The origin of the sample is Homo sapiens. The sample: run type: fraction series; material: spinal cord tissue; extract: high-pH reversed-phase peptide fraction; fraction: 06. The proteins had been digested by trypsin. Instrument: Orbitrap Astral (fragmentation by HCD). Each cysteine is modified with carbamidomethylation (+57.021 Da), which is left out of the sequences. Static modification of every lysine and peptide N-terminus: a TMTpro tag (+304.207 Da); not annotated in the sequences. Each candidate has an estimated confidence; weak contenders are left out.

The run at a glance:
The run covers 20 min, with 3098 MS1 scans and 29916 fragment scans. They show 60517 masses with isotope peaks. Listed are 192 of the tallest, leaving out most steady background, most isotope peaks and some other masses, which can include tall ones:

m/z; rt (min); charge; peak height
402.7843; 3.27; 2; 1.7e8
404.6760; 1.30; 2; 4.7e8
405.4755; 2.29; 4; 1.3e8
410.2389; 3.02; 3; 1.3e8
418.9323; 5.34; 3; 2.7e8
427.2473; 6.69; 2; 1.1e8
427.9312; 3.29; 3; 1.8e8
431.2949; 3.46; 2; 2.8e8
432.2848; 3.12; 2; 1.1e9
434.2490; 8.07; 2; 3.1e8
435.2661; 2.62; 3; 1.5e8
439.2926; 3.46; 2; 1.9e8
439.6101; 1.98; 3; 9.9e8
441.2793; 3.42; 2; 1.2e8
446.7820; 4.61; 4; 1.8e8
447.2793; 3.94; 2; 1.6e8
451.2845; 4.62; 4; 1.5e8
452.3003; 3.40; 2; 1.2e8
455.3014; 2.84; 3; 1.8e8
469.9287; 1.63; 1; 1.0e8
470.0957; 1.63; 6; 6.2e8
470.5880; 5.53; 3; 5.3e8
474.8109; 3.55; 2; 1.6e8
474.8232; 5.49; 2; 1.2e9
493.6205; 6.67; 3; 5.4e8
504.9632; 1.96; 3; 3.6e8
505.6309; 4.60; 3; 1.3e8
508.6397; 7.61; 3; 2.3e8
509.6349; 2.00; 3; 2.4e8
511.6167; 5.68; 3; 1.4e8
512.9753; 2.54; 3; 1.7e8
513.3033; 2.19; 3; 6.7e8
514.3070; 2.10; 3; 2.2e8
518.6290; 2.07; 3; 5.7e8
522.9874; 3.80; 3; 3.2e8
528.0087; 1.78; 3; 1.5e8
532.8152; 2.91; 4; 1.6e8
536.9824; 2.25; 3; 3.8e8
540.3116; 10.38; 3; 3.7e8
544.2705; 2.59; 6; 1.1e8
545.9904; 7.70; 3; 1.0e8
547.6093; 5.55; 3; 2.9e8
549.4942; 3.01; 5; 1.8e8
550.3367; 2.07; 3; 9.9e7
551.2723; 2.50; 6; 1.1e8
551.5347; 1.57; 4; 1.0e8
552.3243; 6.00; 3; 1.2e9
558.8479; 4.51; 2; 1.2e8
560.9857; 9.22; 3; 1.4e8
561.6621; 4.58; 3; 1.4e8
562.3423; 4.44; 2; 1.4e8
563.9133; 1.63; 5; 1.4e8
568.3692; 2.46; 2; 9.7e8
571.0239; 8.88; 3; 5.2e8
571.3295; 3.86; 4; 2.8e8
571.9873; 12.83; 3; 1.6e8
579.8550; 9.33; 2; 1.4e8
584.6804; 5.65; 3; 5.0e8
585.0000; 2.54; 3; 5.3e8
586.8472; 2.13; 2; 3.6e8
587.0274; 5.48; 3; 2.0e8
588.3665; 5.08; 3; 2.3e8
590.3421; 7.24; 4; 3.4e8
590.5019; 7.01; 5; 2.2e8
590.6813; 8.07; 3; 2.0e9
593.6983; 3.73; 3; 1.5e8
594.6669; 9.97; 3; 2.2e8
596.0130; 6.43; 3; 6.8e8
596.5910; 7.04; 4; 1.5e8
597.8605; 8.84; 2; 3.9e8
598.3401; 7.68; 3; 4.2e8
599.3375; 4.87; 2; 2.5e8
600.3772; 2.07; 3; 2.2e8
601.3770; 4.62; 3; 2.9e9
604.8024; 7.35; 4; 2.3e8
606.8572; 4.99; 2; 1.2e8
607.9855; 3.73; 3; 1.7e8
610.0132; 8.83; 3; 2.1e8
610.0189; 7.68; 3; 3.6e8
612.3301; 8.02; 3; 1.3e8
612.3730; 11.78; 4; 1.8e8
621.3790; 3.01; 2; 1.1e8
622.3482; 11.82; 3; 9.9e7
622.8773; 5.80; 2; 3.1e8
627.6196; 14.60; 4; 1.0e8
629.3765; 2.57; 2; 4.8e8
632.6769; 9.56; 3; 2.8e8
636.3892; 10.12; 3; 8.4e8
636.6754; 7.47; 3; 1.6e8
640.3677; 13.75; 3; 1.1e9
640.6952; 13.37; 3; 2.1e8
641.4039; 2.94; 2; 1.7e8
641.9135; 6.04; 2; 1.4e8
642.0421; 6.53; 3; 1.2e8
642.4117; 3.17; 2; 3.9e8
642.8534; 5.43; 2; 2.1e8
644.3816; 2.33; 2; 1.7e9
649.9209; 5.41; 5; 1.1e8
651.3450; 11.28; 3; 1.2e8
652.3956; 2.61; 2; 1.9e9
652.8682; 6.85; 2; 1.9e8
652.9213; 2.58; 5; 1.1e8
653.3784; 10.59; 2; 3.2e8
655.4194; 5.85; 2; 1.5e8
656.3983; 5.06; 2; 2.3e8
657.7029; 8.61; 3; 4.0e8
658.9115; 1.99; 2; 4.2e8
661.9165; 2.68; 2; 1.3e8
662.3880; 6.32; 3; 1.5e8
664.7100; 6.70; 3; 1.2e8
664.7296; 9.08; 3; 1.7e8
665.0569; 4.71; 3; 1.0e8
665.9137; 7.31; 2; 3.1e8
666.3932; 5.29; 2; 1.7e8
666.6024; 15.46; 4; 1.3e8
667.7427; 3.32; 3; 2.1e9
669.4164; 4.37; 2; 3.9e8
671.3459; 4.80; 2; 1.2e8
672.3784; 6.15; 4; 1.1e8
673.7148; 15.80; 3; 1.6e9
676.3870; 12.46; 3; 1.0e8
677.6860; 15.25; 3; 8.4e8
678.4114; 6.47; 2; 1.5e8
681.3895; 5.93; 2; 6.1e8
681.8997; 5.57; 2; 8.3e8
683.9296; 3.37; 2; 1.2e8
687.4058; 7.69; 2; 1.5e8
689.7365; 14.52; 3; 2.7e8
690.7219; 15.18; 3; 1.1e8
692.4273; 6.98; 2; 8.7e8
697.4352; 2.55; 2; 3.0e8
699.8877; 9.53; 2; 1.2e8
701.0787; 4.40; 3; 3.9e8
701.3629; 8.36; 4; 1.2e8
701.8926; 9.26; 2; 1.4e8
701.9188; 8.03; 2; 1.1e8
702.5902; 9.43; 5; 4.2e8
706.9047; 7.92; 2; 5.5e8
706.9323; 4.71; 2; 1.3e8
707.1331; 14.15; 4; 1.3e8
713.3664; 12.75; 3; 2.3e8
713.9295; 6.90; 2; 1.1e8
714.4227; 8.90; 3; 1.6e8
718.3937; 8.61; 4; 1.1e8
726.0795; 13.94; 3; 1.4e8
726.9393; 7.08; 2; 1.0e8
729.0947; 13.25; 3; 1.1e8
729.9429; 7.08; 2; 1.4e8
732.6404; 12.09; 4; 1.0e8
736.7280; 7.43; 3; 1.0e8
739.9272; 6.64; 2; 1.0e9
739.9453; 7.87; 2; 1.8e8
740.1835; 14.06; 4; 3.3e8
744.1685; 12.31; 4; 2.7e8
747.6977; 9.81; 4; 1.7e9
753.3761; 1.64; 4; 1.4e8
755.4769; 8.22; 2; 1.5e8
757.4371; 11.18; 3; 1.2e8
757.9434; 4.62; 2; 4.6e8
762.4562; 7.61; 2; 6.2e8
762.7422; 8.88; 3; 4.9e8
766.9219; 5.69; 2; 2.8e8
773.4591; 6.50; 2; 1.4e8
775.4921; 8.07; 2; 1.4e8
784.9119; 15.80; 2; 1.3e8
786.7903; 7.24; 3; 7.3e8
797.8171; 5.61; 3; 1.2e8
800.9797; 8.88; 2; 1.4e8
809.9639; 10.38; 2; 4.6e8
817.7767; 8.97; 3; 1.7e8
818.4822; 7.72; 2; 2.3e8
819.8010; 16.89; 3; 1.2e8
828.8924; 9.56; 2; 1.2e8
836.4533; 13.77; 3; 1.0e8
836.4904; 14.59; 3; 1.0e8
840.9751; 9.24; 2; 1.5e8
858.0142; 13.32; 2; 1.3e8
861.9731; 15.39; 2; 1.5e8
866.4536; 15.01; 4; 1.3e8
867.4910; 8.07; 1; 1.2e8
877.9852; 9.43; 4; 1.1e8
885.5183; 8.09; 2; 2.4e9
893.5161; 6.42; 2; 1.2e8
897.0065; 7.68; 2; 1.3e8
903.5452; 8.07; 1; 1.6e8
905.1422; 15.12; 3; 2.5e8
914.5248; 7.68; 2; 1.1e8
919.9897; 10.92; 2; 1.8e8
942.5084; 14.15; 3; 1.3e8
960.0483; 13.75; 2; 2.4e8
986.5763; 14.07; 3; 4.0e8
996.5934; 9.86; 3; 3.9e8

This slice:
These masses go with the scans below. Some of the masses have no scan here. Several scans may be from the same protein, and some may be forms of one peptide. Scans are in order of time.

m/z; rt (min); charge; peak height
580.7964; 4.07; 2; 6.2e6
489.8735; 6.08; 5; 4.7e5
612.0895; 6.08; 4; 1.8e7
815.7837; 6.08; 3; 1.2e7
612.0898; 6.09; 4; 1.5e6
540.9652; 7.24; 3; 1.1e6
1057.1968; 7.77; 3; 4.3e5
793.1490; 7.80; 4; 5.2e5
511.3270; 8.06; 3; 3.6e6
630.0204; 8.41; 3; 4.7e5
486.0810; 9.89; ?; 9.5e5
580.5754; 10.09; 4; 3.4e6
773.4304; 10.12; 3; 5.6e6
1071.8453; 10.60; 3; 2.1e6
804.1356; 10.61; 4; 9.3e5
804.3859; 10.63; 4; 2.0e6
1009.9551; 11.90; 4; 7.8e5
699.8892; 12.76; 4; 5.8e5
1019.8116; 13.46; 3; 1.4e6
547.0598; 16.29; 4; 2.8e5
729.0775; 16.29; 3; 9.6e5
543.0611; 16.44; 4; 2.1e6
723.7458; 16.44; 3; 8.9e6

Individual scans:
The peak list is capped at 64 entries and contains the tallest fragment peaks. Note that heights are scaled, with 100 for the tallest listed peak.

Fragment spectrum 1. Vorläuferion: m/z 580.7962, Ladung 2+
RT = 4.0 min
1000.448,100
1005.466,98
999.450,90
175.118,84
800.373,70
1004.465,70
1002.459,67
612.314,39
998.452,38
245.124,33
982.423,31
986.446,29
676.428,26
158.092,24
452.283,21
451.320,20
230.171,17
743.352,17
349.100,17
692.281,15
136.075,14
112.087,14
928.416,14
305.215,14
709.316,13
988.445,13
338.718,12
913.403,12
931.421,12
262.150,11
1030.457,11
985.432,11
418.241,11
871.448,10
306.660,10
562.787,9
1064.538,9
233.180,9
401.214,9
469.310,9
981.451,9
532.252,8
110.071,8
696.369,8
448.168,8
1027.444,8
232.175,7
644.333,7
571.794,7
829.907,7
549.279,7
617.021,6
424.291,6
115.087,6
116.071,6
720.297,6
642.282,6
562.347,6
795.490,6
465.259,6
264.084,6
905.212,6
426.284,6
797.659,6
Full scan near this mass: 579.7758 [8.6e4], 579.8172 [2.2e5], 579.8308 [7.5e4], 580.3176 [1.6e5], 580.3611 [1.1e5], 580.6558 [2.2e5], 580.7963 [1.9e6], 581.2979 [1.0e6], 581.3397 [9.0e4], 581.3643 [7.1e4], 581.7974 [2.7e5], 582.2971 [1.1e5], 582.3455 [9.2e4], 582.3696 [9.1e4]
Best hit: FCMGVSR
Confidence in the match: almost certain, 99%
Protein: Basement membrane-specific heparan sulfate proteoglycan core protein (HSPG2, P98160)
Interpreted peaks:
  175.118 y1
  800.373 b4
  612.314 b2
  245.124 y2-NH3
  158.092 y1-NH3
  452.283 b1
  743.352 b3
  349.100 internal CMG
  692.281 y6-NH3
  112.087 Imm-R-NH3
  305.215 tag ion
  709.316 y6
  262.150 y2
  418.241 y4
  401.214 y4-NH3
  532.252 y5-NH3
  448.168 internal CMGV
  571.794 p-H2O++
  549.279 y5
  424.291 a1

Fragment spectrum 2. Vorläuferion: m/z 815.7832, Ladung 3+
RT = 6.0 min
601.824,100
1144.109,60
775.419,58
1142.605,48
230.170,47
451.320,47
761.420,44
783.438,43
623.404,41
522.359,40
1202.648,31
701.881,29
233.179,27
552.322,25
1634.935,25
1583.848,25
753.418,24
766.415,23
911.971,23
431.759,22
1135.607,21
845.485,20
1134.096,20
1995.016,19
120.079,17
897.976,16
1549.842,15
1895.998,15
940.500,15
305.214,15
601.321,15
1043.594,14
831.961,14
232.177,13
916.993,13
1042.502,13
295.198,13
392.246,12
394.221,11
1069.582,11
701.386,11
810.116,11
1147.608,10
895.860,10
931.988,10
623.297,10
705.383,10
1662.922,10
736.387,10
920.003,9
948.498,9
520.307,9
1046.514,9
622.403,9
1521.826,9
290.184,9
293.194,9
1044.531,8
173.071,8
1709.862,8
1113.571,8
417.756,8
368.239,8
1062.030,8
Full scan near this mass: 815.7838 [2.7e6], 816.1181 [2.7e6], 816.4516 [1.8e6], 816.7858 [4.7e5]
Best hit: SQSVRPGADVTFICTAK
Confidence in the match: almost certain, 99%
Protein: Basement membrane-specific heparan sulfate proteoglycan core protein (HSPG2, P98160)
Interpreted peaks:
  601.824 b9++
  775.419 b12++
  451.320 y1
  783.438 y4
  623.404 y3
  522.359 y2
  1202.648 b9
  701.881 b11++
  1583.848 y12
  766.415 y4-NH3
  911.971 b14++
  431.759 b5++
  845.485 b5-NH3
  1995.016 b16
  120.079 Imm-F
  1549.842 b12
  305.214 tag ion
  1043.594 y6
  831.961 b13++
  392.246 b1
  810.116 p-NH3+++
  1662.922 b13
  920.003 y14++
  520.307 b2
  1521.826 a12

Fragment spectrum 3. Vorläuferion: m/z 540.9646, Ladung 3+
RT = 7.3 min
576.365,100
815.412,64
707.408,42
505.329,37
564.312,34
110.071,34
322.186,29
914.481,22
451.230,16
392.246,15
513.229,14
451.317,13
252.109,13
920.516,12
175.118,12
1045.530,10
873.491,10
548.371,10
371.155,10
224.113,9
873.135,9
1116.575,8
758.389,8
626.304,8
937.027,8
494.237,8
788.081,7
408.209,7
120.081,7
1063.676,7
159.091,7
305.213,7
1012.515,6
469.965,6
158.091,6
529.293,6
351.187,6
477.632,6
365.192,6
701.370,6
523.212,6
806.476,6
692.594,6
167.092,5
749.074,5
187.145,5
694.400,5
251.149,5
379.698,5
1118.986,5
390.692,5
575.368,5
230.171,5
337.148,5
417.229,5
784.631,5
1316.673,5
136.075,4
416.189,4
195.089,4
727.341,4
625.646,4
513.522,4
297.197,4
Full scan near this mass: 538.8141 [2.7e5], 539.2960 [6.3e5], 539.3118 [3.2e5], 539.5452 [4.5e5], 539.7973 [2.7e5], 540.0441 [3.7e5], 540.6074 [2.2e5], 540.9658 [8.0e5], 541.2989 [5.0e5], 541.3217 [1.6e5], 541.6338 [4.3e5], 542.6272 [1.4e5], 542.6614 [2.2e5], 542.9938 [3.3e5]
Best hit: SLAMVGGHLEFR
Confidence in the match: almost certain, 99%
Protein: Basement membrane-specific heparan sulfate proteoglycan core protein (HSPG2, P98160)
Interpreted peaks:
  576.365 b3
  815.412 y7
  707.408 b4
  505.329 b2
  564.312 y4
  110.071 Imm-H
  322.186 y2
  914.481 y8
  451.230 y3
  392.246 b1
  252.109 internal GGH
  920.516 b7
  175.118 y1
  1045.530 y9
  548.371 a3
  1116.575 y10
  758.389 y6
  408.209 y7++
  120.081 Imm-F
  305.213 tag ion
  158.091 y1-NH3
  529.293 b8++
  351.187 y5++
  365.192 internal GGHL
  701.370 y5
  806.476 b5
  167.092 internal GH-CO
  251.149 internal HL
  379.698 y6++
  195.089 internal GH

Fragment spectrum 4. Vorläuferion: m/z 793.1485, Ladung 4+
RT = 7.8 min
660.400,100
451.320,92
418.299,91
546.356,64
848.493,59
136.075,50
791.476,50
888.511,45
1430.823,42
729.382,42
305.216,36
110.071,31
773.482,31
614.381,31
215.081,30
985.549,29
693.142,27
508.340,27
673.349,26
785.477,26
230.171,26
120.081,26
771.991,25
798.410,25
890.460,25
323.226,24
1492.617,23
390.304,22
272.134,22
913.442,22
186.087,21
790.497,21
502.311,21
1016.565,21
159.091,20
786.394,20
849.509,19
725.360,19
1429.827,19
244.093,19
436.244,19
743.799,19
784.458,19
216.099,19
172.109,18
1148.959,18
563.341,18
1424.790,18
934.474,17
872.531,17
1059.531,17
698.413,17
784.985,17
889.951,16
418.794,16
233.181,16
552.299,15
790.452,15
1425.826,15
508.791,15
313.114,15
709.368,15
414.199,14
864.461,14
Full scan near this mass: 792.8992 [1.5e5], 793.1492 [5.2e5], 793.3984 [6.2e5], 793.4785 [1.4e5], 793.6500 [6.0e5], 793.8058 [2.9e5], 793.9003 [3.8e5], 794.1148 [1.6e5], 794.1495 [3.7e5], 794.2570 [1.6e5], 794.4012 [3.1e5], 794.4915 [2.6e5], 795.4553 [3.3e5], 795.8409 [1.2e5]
Best hit: IQNLDQSCQGTYICQAHGPWGK
Confidence in the match: almost certain, 99%
Protein: Basement membrane-specific heparan sulfate proteoglycan core protein (HSPG2, P98160)
Interpreted peaks:
  660.400 b3
  451.320 y1
  418.299 b1
  546.356 b2
  848.493 y5
  136.075 Imm-Y
  791.476 y4
  888.511 b5
  729.382 y10++
  305.216 tag ion
  110.071 Imm-H
  773.482 b4
  985.549 y6
  508.340 y2
  890.460 y13++ isotope
  390.304 a1
  186.087 internal QG
  1016.565 b6
  159.091 Imm-W
  244.093 internal DQ
  216.099 internal QS
  889.951 y13++

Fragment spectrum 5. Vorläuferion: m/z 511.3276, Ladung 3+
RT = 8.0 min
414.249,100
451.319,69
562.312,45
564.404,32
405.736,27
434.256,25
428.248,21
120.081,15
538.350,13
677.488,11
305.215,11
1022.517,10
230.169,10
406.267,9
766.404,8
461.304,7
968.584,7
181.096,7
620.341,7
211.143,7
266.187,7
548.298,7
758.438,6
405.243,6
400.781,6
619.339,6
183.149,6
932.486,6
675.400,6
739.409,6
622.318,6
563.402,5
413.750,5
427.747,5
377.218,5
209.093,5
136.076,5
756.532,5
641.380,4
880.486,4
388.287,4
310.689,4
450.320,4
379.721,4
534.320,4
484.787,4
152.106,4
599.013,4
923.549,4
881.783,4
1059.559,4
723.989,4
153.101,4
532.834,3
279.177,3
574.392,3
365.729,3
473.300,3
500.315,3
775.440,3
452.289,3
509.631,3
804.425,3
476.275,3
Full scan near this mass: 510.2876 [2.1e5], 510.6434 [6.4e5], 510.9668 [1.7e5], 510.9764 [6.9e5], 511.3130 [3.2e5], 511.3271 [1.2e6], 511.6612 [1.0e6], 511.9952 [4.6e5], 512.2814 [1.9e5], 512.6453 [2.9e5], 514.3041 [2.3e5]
Best hit: EPLNPLLK
Confidence in the match: almost certain, 99%
Protein: Protein CC2D2B (CC2D2B, Q6DHV5)
Interpreted peaks:
  451.319 y1
  564.404 y2
  434.256 b1
  677.488 y3
  305.215 tag ion
  406.267 a1
  968.584 b6
  758.438 b4
  756.532 y4-H2O

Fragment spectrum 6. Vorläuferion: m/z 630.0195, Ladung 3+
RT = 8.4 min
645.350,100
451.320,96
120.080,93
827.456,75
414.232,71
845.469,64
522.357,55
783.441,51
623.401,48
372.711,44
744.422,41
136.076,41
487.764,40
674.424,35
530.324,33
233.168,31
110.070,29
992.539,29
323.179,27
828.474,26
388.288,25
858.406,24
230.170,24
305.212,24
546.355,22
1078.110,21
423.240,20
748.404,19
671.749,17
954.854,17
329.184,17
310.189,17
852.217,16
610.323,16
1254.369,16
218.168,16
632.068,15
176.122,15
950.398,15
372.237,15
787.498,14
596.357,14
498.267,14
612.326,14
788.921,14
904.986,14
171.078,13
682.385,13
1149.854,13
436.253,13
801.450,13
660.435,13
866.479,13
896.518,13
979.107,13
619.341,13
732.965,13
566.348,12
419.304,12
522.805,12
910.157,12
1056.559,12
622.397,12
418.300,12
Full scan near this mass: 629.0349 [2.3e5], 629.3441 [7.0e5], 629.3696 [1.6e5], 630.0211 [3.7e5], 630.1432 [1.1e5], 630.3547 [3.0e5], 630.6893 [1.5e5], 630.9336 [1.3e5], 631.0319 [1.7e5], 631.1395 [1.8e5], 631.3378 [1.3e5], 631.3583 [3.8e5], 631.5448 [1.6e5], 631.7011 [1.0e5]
Compared with scan 2, the neutral mass is about 557.29 Da lighter. Recurring here: scan 2's y1, y2, y3 and y4. Moved by the same mass: scan 2's b9 to 645.350 (b4 here), b12 to 992.539 (b7 here).
Best hit: PGADVTFICTAK
Confidence in the match: almost certain, 99%
Protein: Basement membrane-specific heparan sulfate proteoglycan core protein (HSPG2, P98160)
Interpreted peaks:
  645.350 b4
  451.320 y1
  120.080 Imm-F
  827.456 b6-H2O
  845.469 b6
  522.357 y2
  783.441 y4
  623.401 y3
  744.422 b5
  530.324 b3
  992.539 b7
  305.212 tag ion
  896.518 y5

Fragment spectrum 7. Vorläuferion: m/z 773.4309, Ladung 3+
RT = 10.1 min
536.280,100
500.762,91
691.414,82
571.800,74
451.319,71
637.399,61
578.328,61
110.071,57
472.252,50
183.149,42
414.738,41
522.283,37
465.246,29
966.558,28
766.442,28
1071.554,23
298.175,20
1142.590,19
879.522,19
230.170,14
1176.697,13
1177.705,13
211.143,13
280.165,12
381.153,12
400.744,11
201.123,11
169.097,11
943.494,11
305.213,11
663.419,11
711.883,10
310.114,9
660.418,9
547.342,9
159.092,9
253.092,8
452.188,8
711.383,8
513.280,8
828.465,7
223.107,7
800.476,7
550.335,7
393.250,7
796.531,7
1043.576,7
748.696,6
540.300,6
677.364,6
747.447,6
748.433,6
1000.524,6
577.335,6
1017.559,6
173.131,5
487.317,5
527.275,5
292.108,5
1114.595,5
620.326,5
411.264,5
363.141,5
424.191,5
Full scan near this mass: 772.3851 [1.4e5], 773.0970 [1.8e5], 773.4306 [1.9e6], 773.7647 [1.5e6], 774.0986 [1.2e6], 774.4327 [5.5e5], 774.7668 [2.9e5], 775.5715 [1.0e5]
Best hit: CLIHDGAAPISLEWK
Confidence in the match: almost certain, 99%
Protein: Basement membrane-specific heparan sulfate proteoglycan core protein (HSPG2, P98160)
Interpreted peaks:
  536.280 b7++
  500.762 b6++
  691.414 b3
  571.800 b8++
  451.319 y1
  637.399 y2
  578.328 b2
  110.071 Imm-H
  472.252 b5++
  183.149 internal PI-CO
  414.738 b4++
  465.246 b1
  966.558 y5
  766.442 y3
  1071.554 b7
  298.175 internal PIS
  1142.590 b8
  879.522 y4
  1176.697 y7
  1177.705 y7 isotope
  211.143 internal PI
  280.165 internal PIS-H2O
  381.153 internal HDGA
  201.123 internal IS
  169.097 internal AP
  943.494 b5
  305.213 tag ion
  663.419 a3
  711.883 b11-H2O++ isotope
  310.114 internal HDG
  159.092 Imm-W
  253.092 internal HD
  711.383 b11-H2O++
  828.465 b4
  800.476 a4
  550.335 a2
  540.300 internal PISLE
  748.433 y3-H2O
  1000.524 b6
  527.275 b7-H2O++
  1114.595 a8
  620.326 b9++

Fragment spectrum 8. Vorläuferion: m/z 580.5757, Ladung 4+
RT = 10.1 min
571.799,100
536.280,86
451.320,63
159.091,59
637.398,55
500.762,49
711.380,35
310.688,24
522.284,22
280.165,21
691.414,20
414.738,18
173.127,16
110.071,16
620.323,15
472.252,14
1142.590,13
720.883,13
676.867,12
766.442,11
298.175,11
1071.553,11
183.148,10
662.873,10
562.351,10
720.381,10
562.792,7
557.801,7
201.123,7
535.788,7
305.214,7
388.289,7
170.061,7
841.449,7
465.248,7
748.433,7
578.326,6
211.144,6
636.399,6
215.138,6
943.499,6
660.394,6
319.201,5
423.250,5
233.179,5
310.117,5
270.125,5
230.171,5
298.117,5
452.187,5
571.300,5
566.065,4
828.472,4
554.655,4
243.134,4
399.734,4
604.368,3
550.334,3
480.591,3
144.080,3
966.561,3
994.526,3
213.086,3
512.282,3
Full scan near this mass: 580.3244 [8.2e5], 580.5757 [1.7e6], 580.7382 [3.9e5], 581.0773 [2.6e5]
Best hit: CLIHDGAAPISLEWK picked at isotope +1
Confidence in the match: almost certain, 99%
Protein: Basement membrane-specific heparan sulfate proteoglycan core protein (HSPG2, P98160)
Interpreted peaks:
  571.799 b8++
  536.280 b7++
  451.320 y1
  159.091 Imm-W
  637.398 y2
  500.762 b6++
  711.380 b11-H2O++
  310.688 y2-NH3++
  280.165 internal PIS-H2O
  691.414 b3
  414.738 b4++
  173.127 internal IS-CO
  110.071 Imm-H
  620.323 b9++
  472.252 b5++
  1142.590 b8
  720.883 b11++ isotope
  676.867 b10++
  766.442 y3
  298.175 internal PIS
  1071.553 b7
  183.148 internal PI-CO
  720.381 b11++
  562.792 b8-H2O++
  201.123 internal IS
  305.214 tag ion
  841.449 b13++
  465.248 b1
  748.433 y3-H2O
  578.326 b2
  211.144 internal PI
  215.138 internal LE-CO
  943.499 b5
  319.201 y2++
  828.472 b4
  243.134 internal LE
  550.334 a2
  966.561 y5

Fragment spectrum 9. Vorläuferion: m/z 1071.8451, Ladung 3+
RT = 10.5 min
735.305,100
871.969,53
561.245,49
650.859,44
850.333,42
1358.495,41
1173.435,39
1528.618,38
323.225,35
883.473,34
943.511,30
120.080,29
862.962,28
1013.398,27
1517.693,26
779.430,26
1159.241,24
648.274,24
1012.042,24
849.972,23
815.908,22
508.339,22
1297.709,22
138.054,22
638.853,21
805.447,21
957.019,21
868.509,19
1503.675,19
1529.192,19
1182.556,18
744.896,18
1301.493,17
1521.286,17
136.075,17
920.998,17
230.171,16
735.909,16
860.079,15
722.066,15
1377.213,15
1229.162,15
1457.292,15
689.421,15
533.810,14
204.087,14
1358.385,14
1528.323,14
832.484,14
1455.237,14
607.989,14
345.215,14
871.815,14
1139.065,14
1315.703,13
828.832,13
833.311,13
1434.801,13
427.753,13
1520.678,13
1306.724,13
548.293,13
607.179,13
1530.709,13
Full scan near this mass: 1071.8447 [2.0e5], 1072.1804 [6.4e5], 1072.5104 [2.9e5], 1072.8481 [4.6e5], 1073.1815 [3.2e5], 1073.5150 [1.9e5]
Best hit: RLDLTYSFLGSQGIGQCYDSSPCER
Confidence in the match: almost certain, 99%
Protein: Basement membrane-specific heparan sulfate proteoglycan core protein (HSPG2, P98160)
Interpreted peaks:
  735.305 y6
  871.969 b13++
  561.245 y4
  650.859 b8++
  850.333 y7
  1358.495 y11
  1173.435 y9
  1528.618 y13
  120.080 Imm-F
  862.962 b13-H2O++
  1013.398 y8
  779.430 b11++
  648.274 y5
  1012.042 b16-H2O++
  957.019 b15++
  1301.493 y10
  136.075 Imm-Y
  735.909 b10++
  689.421 b3
  533.810 b6++
  345.215 b3++
  828.832 y14++
  833.311 y7-NH3

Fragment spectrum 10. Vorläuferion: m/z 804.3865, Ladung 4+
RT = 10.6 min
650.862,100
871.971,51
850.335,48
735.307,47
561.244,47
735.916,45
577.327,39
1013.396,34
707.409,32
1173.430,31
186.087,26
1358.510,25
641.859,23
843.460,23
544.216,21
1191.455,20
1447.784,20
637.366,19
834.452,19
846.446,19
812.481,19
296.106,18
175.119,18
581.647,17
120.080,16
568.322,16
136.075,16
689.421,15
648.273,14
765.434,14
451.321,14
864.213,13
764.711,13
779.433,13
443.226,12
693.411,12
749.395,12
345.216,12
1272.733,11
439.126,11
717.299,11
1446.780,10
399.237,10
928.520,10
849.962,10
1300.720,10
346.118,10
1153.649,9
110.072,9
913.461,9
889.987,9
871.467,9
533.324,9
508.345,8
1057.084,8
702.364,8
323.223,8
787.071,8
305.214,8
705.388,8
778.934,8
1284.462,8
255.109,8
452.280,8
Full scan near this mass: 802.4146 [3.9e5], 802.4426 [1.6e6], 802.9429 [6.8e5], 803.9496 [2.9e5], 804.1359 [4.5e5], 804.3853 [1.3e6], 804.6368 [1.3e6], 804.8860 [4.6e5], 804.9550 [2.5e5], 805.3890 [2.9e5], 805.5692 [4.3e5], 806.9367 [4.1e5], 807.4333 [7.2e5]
Best hit: RLDLTYSFLGSQGIGQCYDSSPCER picked at isotope +1
Confidence in the match: almost certain, 99%
Protein: Basement membrane-specific heparan sulfate proteoglycan core protein (HSPG2, P98160)
Interpreted peaks:
  650.862 b8++
  871.971 b13++
  850.335 y7
  735.307 y6
  561.244 y4
  735.916 b10++
  577.327 b7++
  1013.396 y8
  707.409 b9++
  1173.430 y9
  186.087 internal QG
  1358.510 y11
  641.859 b8-H2O++
  843.460 b12++
  544.216 y4-NH3
  834.452 b12-H2O++
  175.119 y1
  120.080 Imm-F
  568.322 b7-H2O++
  136.075 Imm-Y
  689.421 b3
  648.273 y5
  779.433 b11++
  345.216 b3++
  439.126 internal CYD
  717.299 y6-H2O
  928.520 b14++
  1300.720 b8
  346.118 internal GQC
  1153.649 b7
  305.214 tag ion
  1284.462 y10-NH3
  452.280 b5++

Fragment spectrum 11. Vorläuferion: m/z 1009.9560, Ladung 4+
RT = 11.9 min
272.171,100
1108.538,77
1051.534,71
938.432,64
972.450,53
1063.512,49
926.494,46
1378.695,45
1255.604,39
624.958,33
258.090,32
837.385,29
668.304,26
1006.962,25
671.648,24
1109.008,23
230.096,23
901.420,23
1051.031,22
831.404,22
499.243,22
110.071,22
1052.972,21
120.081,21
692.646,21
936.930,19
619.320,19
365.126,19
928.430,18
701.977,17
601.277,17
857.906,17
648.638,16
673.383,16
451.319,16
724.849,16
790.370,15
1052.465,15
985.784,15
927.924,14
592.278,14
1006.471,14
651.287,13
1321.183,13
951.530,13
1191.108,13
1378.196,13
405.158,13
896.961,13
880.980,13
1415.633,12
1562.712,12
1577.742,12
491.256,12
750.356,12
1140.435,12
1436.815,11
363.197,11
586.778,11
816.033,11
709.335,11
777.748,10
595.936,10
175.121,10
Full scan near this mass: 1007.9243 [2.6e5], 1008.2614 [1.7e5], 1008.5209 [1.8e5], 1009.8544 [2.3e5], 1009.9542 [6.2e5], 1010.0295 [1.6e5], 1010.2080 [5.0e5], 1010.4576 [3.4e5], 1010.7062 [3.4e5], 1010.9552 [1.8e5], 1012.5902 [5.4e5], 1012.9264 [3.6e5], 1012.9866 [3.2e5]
Best hit: GPCPDGHFYLEHSAACLPCFCFGITSVCQSTR picked at isotope +1
Confidence in the match: almost certain, 99%
Protein: Basement membrane-specific heparan sulfate proteoglycan core protein (HSPG2, P98160)
Interpreted peaks:
  1108.538 y10
  1051.534 y9
  938.432 y8
  972.450 b15++
  1255.604 y11
  624.958 b14+++
  258.090 internal PC
  837.385 y7
  668.304 b9++
  1109.008 b17++
  230.096 internal PC-CO
  901.420 b13++
  831.404 b5
  110.071 Imm-H
  1052.972 b16++ isotope
  120.081 Imm-F
  936.930 b14++
  619.320 b3
  365.126 internal CFG
  928.430 b14-H2O++ isotope
  701.977 b16+++
  601.277 b13+++
  857.906 b12++
  648.638 b15+++
  724.849 b10++
  1052.465 b16++
  927.924 b14-H2O++
  651.287 y5
  405.158 internal PCF
  1415.633 y12
  1562.712 y13
  1577.742 b11
  491.256 y4
  750.356 y6
  363.197 y3
  586.778 b8++
  175.121 y1

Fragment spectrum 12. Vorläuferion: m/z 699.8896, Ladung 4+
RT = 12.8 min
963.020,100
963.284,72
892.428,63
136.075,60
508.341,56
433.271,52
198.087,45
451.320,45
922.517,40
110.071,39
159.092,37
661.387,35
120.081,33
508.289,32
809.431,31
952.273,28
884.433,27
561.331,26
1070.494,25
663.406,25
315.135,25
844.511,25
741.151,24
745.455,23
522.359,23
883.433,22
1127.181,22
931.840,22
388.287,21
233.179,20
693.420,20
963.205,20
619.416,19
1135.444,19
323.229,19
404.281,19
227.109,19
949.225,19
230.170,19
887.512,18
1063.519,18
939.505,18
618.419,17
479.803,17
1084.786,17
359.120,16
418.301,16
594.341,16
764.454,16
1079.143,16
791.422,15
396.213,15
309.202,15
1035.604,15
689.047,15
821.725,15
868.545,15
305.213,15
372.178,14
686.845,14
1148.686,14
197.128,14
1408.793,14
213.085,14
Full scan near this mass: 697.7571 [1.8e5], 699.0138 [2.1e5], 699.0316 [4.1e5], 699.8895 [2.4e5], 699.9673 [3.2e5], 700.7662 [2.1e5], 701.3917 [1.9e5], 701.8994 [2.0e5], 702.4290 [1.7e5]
Best hit: TSTASGLLLWQGVEVGEAGQGK
Confidence in the match: highly likely, 90%
Protein: Basement membrane-specific heparan sulfate proteoglycan core protein (HSPG2, P98160)
Interpreted peaks:
  508.341 y2
  451.320 y1
  922.517 b7
  159.092 Imm-W
  809.431 b6
  693.420 y4
  594.341 b3
  764.454 y5
  791.422 b6-H2O
  1035.604 b8
  305.213 tag ion
  1148.686 b9

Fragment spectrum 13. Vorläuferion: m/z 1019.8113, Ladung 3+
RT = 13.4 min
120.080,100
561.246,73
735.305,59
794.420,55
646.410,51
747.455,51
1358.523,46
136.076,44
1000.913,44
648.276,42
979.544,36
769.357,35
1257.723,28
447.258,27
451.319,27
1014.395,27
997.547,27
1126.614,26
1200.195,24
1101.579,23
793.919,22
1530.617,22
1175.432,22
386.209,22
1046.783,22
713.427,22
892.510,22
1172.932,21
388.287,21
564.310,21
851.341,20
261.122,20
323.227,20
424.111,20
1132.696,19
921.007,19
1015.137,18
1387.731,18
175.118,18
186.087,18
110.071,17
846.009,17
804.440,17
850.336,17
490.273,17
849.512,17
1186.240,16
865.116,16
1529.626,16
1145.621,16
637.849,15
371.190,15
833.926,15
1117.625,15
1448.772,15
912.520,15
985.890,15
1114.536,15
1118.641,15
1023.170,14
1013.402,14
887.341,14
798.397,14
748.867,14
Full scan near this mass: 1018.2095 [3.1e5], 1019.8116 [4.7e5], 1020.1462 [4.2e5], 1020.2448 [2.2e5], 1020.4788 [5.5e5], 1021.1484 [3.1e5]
Against scan 9, the neutral mass is about 156.10 Da lighter. The peaks in common include that scan's y4, y5, y6, y7, y8 and y11.
Best hit: LDLTYSFLGSQGIGQCYDSSPCER
Confidence in the match: highly likely, 90%
Protein: Basement membrane-specific heparan sulfate proteoglycan core protein (HSPG2, P98160)
Interpreted peaks:
  120.080 Imm-F
  561.246 y4
  735.305 y6
  646.410 b3
  747.455 b4
  1358.523 y11
  136.076 Imm-Y
  648.276 y5
  979.544 b6-H2O
  1257.723 b8
  997.547 b6
  1126.614 b7-H2O
  892.510 b5-H2O
  175.118 y1
  186.087 internal QG
  850.336 y7
  1013.402 y8

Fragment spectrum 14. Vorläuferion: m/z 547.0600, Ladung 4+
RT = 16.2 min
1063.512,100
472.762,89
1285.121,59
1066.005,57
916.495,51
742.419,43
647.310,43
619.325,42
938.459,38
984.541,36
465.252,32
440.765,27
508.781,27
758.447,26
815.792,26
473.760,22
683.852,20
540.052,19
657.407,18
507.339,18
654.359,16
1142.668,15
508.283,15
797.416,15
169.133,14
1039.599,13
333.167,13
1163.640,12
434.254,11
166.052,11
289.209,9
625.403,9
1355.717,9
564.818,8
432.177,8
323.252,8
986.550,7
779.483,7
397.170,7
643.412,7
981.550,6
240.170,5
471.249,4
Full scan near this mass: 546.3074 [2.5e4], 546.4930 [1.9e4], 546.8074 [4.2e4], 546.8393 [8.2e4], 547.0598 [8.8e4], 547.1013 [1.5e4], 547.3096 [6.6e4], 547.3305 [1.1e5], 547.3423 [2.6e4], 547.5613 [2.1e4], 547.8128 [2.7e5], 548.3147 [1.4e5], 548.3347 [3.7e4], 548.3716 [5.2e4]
Best hit: EHLLM(+15.99)ALADLDELLIR
Confidence in the match: highly likely, 90%
Protein: Basement membrane-specific heparan sulfate proteoglycan core protein (HSPG2, P98160)
Interpreted peaks:
  472.762 b5++
  742.419 y13-H2O++
  758.447 y6
  508.283 b6++
  1039.599 y9-H2O
  434.254 b1
  625.403 y5-H2O
  564.818 b7++
  986.550 y8
  779.483 b4-H2O
  643.412 y5

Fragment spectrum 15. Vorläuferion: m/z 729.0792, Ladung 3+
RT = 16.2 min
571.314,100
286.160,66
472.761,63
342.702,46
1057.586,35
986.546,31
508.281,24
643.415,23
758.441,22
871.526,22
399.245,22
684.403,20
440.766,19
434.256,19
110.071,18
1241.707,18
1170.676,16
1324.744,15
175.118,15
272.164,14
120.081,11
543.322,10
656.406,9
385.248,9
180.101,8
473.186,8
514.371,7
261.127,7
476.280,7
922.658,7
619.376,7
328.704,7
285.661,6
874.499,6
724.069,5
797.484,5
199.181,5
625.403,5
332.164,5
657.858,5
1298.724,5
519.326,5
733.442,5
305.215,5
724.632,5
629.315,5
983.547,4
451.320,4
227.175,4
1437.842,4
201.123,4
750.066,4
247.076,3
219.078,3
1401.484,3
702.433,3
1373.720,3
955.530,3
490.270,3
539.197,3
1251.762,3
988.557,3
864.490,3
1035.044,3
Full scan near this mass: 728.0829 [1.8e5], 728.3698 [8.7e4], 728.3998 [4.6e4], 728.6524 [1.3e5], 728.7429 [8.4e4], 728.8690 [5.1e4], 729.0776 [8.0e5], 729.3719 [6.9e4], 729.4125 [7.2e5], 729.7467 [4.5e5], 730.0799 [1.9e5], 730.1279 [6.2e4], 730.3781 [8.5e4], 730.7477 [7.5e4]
The same neutral mass as scan 14, at another charge and at about the same time. Shared peaks include that scan's b1, b5++, b6++, y5, y6 and y8.
Best hit: EHLLM(+15.99)ALADLDELLIR
Confidence in the match: almost certain, 99%
Protein: Basement membrane-specific heparan sulfate proteoglycan core protein (HSPG2, P98160)
Interpreted peaks:
  571.314 b2
  286.160 b2++
  472.761 b5++
  342.702 b3++
  1057.586 y9
  986.546 y8
  508.281 b6++
  643.415 y5
  758.441 y6
  871.526 y7
  399.245 b4++
  684.403 b3
  434.256 b1
  110.071 Imm-H
  1241.707 y11
  1170.676 y10
  1324.744 y12-CH4SO
  175.118 y1
  543.322 a2
  656.406 a3
  473.186 internal DLDE
  514.371 y4
  261.127 internal LM(+15.99)
  797.484 b4
  199.181 internal LL-CO
  625.403 y5-H2O
  332.164 internal LM(+15.99)A
  657.858 b9++
  305.215 tag ion
  227.175 internal LL
  219.078 internal M(+15.99)A

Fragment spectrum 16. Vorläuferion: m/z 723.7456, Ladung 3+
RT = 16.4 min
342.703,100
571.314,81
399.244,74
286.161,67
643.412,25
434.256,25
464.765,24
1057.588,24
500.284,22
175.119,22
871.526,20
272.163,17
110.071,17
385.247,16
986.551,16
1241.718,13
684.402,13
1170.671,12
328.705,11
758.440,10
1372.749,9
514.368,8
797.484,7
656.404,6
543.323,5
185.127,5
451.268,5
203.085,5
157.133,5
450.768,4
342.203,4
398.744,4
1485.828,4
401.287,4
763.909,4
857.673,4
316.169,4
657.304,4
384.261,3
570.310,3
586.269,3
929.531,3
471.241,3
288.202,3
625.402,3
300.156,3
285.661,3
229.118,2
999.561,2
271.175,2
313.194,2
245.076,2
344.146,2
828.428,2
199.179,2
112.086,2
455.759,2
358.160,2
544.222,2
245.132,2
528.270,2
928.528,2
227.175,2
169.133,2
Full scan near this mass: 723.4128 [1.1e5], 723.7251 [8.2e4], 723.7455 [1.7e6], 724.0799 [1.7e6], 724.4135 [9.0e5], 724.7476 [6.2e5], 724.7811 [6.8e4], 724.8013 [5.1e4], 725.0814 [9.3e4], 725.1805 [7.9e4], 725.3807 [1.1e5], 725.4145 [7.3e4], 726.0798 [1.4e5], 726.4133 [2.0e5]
Against scan 14, this peptide measures about 16.00 Da lighter. Recurring here: that scan's b1, y5, y6 and y8. Shifted by that mass, divided by the ion's charge: that scan's b5++ to 464.765, b6++ to 500.284.
Best hit: EHLLMALADLDELLIR
Confidence in the match: almost certain, 99%
Protein: Basement membrane-specific heparan sulfate proteoglycan core protein (HSPG2, P98160)
Interpreted peaks:
  342.703 b3++
  571.314 b2
  399.244 b4++
  286.161 b2++
  643.412 y5
  434.256 b1
  464.765 b5++
  1057.588 y9
  500.284 b6++
  175.119 y1
  871.526 y7
  110.071 Imm-H
  986.551 y8
  1241.718 y11
  684.402 b3
  1170.671 y10
  758.440 y6
  1372.749 y12
  514.368 y4
  797.484 b4
  656.404 a3
  543.323 a2
  185.127 internal AL
  203.085 internal MA
  157.133 internal AL-CO
  1485.828 y13
  401.287 y3
  763.909 b11++
  316.169 internal LMA
  384.261 y3-NH3
  471.241 internal LDEL
  288.202 y2
  625.402 y5-H2O
  300.156 internal LAD
  229.118 internal DL
  999.561 b6
  271.175 y2-NH3
  245.076 internal DE
  344.146 internal DLD
  828.428 b12++
  199.179 internal LL-CO
  112.086 Imm-R-NH3
  455.759 b5-H2O++
  358.160 internal LDE
  245.132 internal LM
  928.528 b5
  227.175 internal LL

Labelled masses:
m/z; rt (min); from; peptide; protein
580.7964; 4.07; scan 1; FCMGVSR; HSPG2
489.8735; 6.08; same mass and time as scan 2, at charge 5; SQSVRPGADVTFICTAK; HSPG2
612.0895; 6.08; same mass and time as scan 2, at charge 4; SQSVRPGADVTFICTAK; HSPG2
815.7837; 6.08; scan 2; SQSVRPGADVTFICTAK; HSPG2
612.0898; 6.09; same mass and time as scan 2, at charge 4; SQSVRPGADVTFICTAK; HSPG2
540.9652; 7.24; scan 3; SLAMVGGHLEFR; HSPG2
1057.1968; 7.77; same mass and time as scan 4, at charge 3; IQNLDQSCQGTYICQAHGPWGK; HSPG2
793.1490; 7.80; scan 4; IQNLDQSCQGTYICQAHGPWGK; HSPG2
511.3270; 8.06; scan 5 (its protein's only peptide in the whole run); EPLNPLLK; CC2D2B (rests on one peptide)
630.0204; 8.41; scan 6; PGADVTFICTAK; HSPG2
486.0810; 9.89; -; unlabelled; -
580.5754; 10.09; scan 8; CLIHDGAAPISLEWK picked at isotope +1; HSPG2
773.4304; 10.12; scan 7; CLIHDGAAPISLEWK; HSPG2
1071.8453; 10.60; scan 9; RLDLTYSFLGSQGIGQCYDSSPCER; HSPG2
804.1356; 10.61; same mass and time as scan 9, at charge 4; RLDLTYSFLGSQGIGQCYDSSPCER; HSPG2
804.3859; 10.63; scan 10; RLDLTYSFLGSQGIGQCYDSSPCER picked at isotope +1; HSPG2
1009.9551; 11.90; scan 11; GPCPDGHFYLEHSAACLPCFCFGITSVCQSTR picked at isotope +1; HSPG2
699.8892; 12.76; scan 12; TSTASGLLLWQGVEVGEAGQGK; HSPG2
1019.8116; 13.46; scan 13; LDLTYSFLGSQGIGQCYDSSPCER; HSPG2
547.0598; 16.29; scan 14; EHLLM(+15.99)ALADLDELLIR; HSPG2
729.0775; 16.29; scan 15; EHLLM(+15.99)ALADLDELLIR; HSPG2
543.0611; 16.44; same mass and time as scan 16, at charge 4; EHLLMALADLDELLIR; HSPG2
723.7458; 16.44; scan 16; EHLLMALADLDELLIR; HSPG2

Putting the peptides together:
- Scans 1, 2, 3, 4, 6, 7, 8, 9, 10, 11, 12, 13, 14, 15 and 16: 11 peptides of Basement membrane-specific heparan sulfate proteoglycan core protein (HSPG2, P98160). These scans cover residues 503-534, 925-931, 1479-1494, 1780-1796, 3043-3057, 3453-3474, 3981-3992, 4086-4110 and 4236-4257 of its 4391 residues.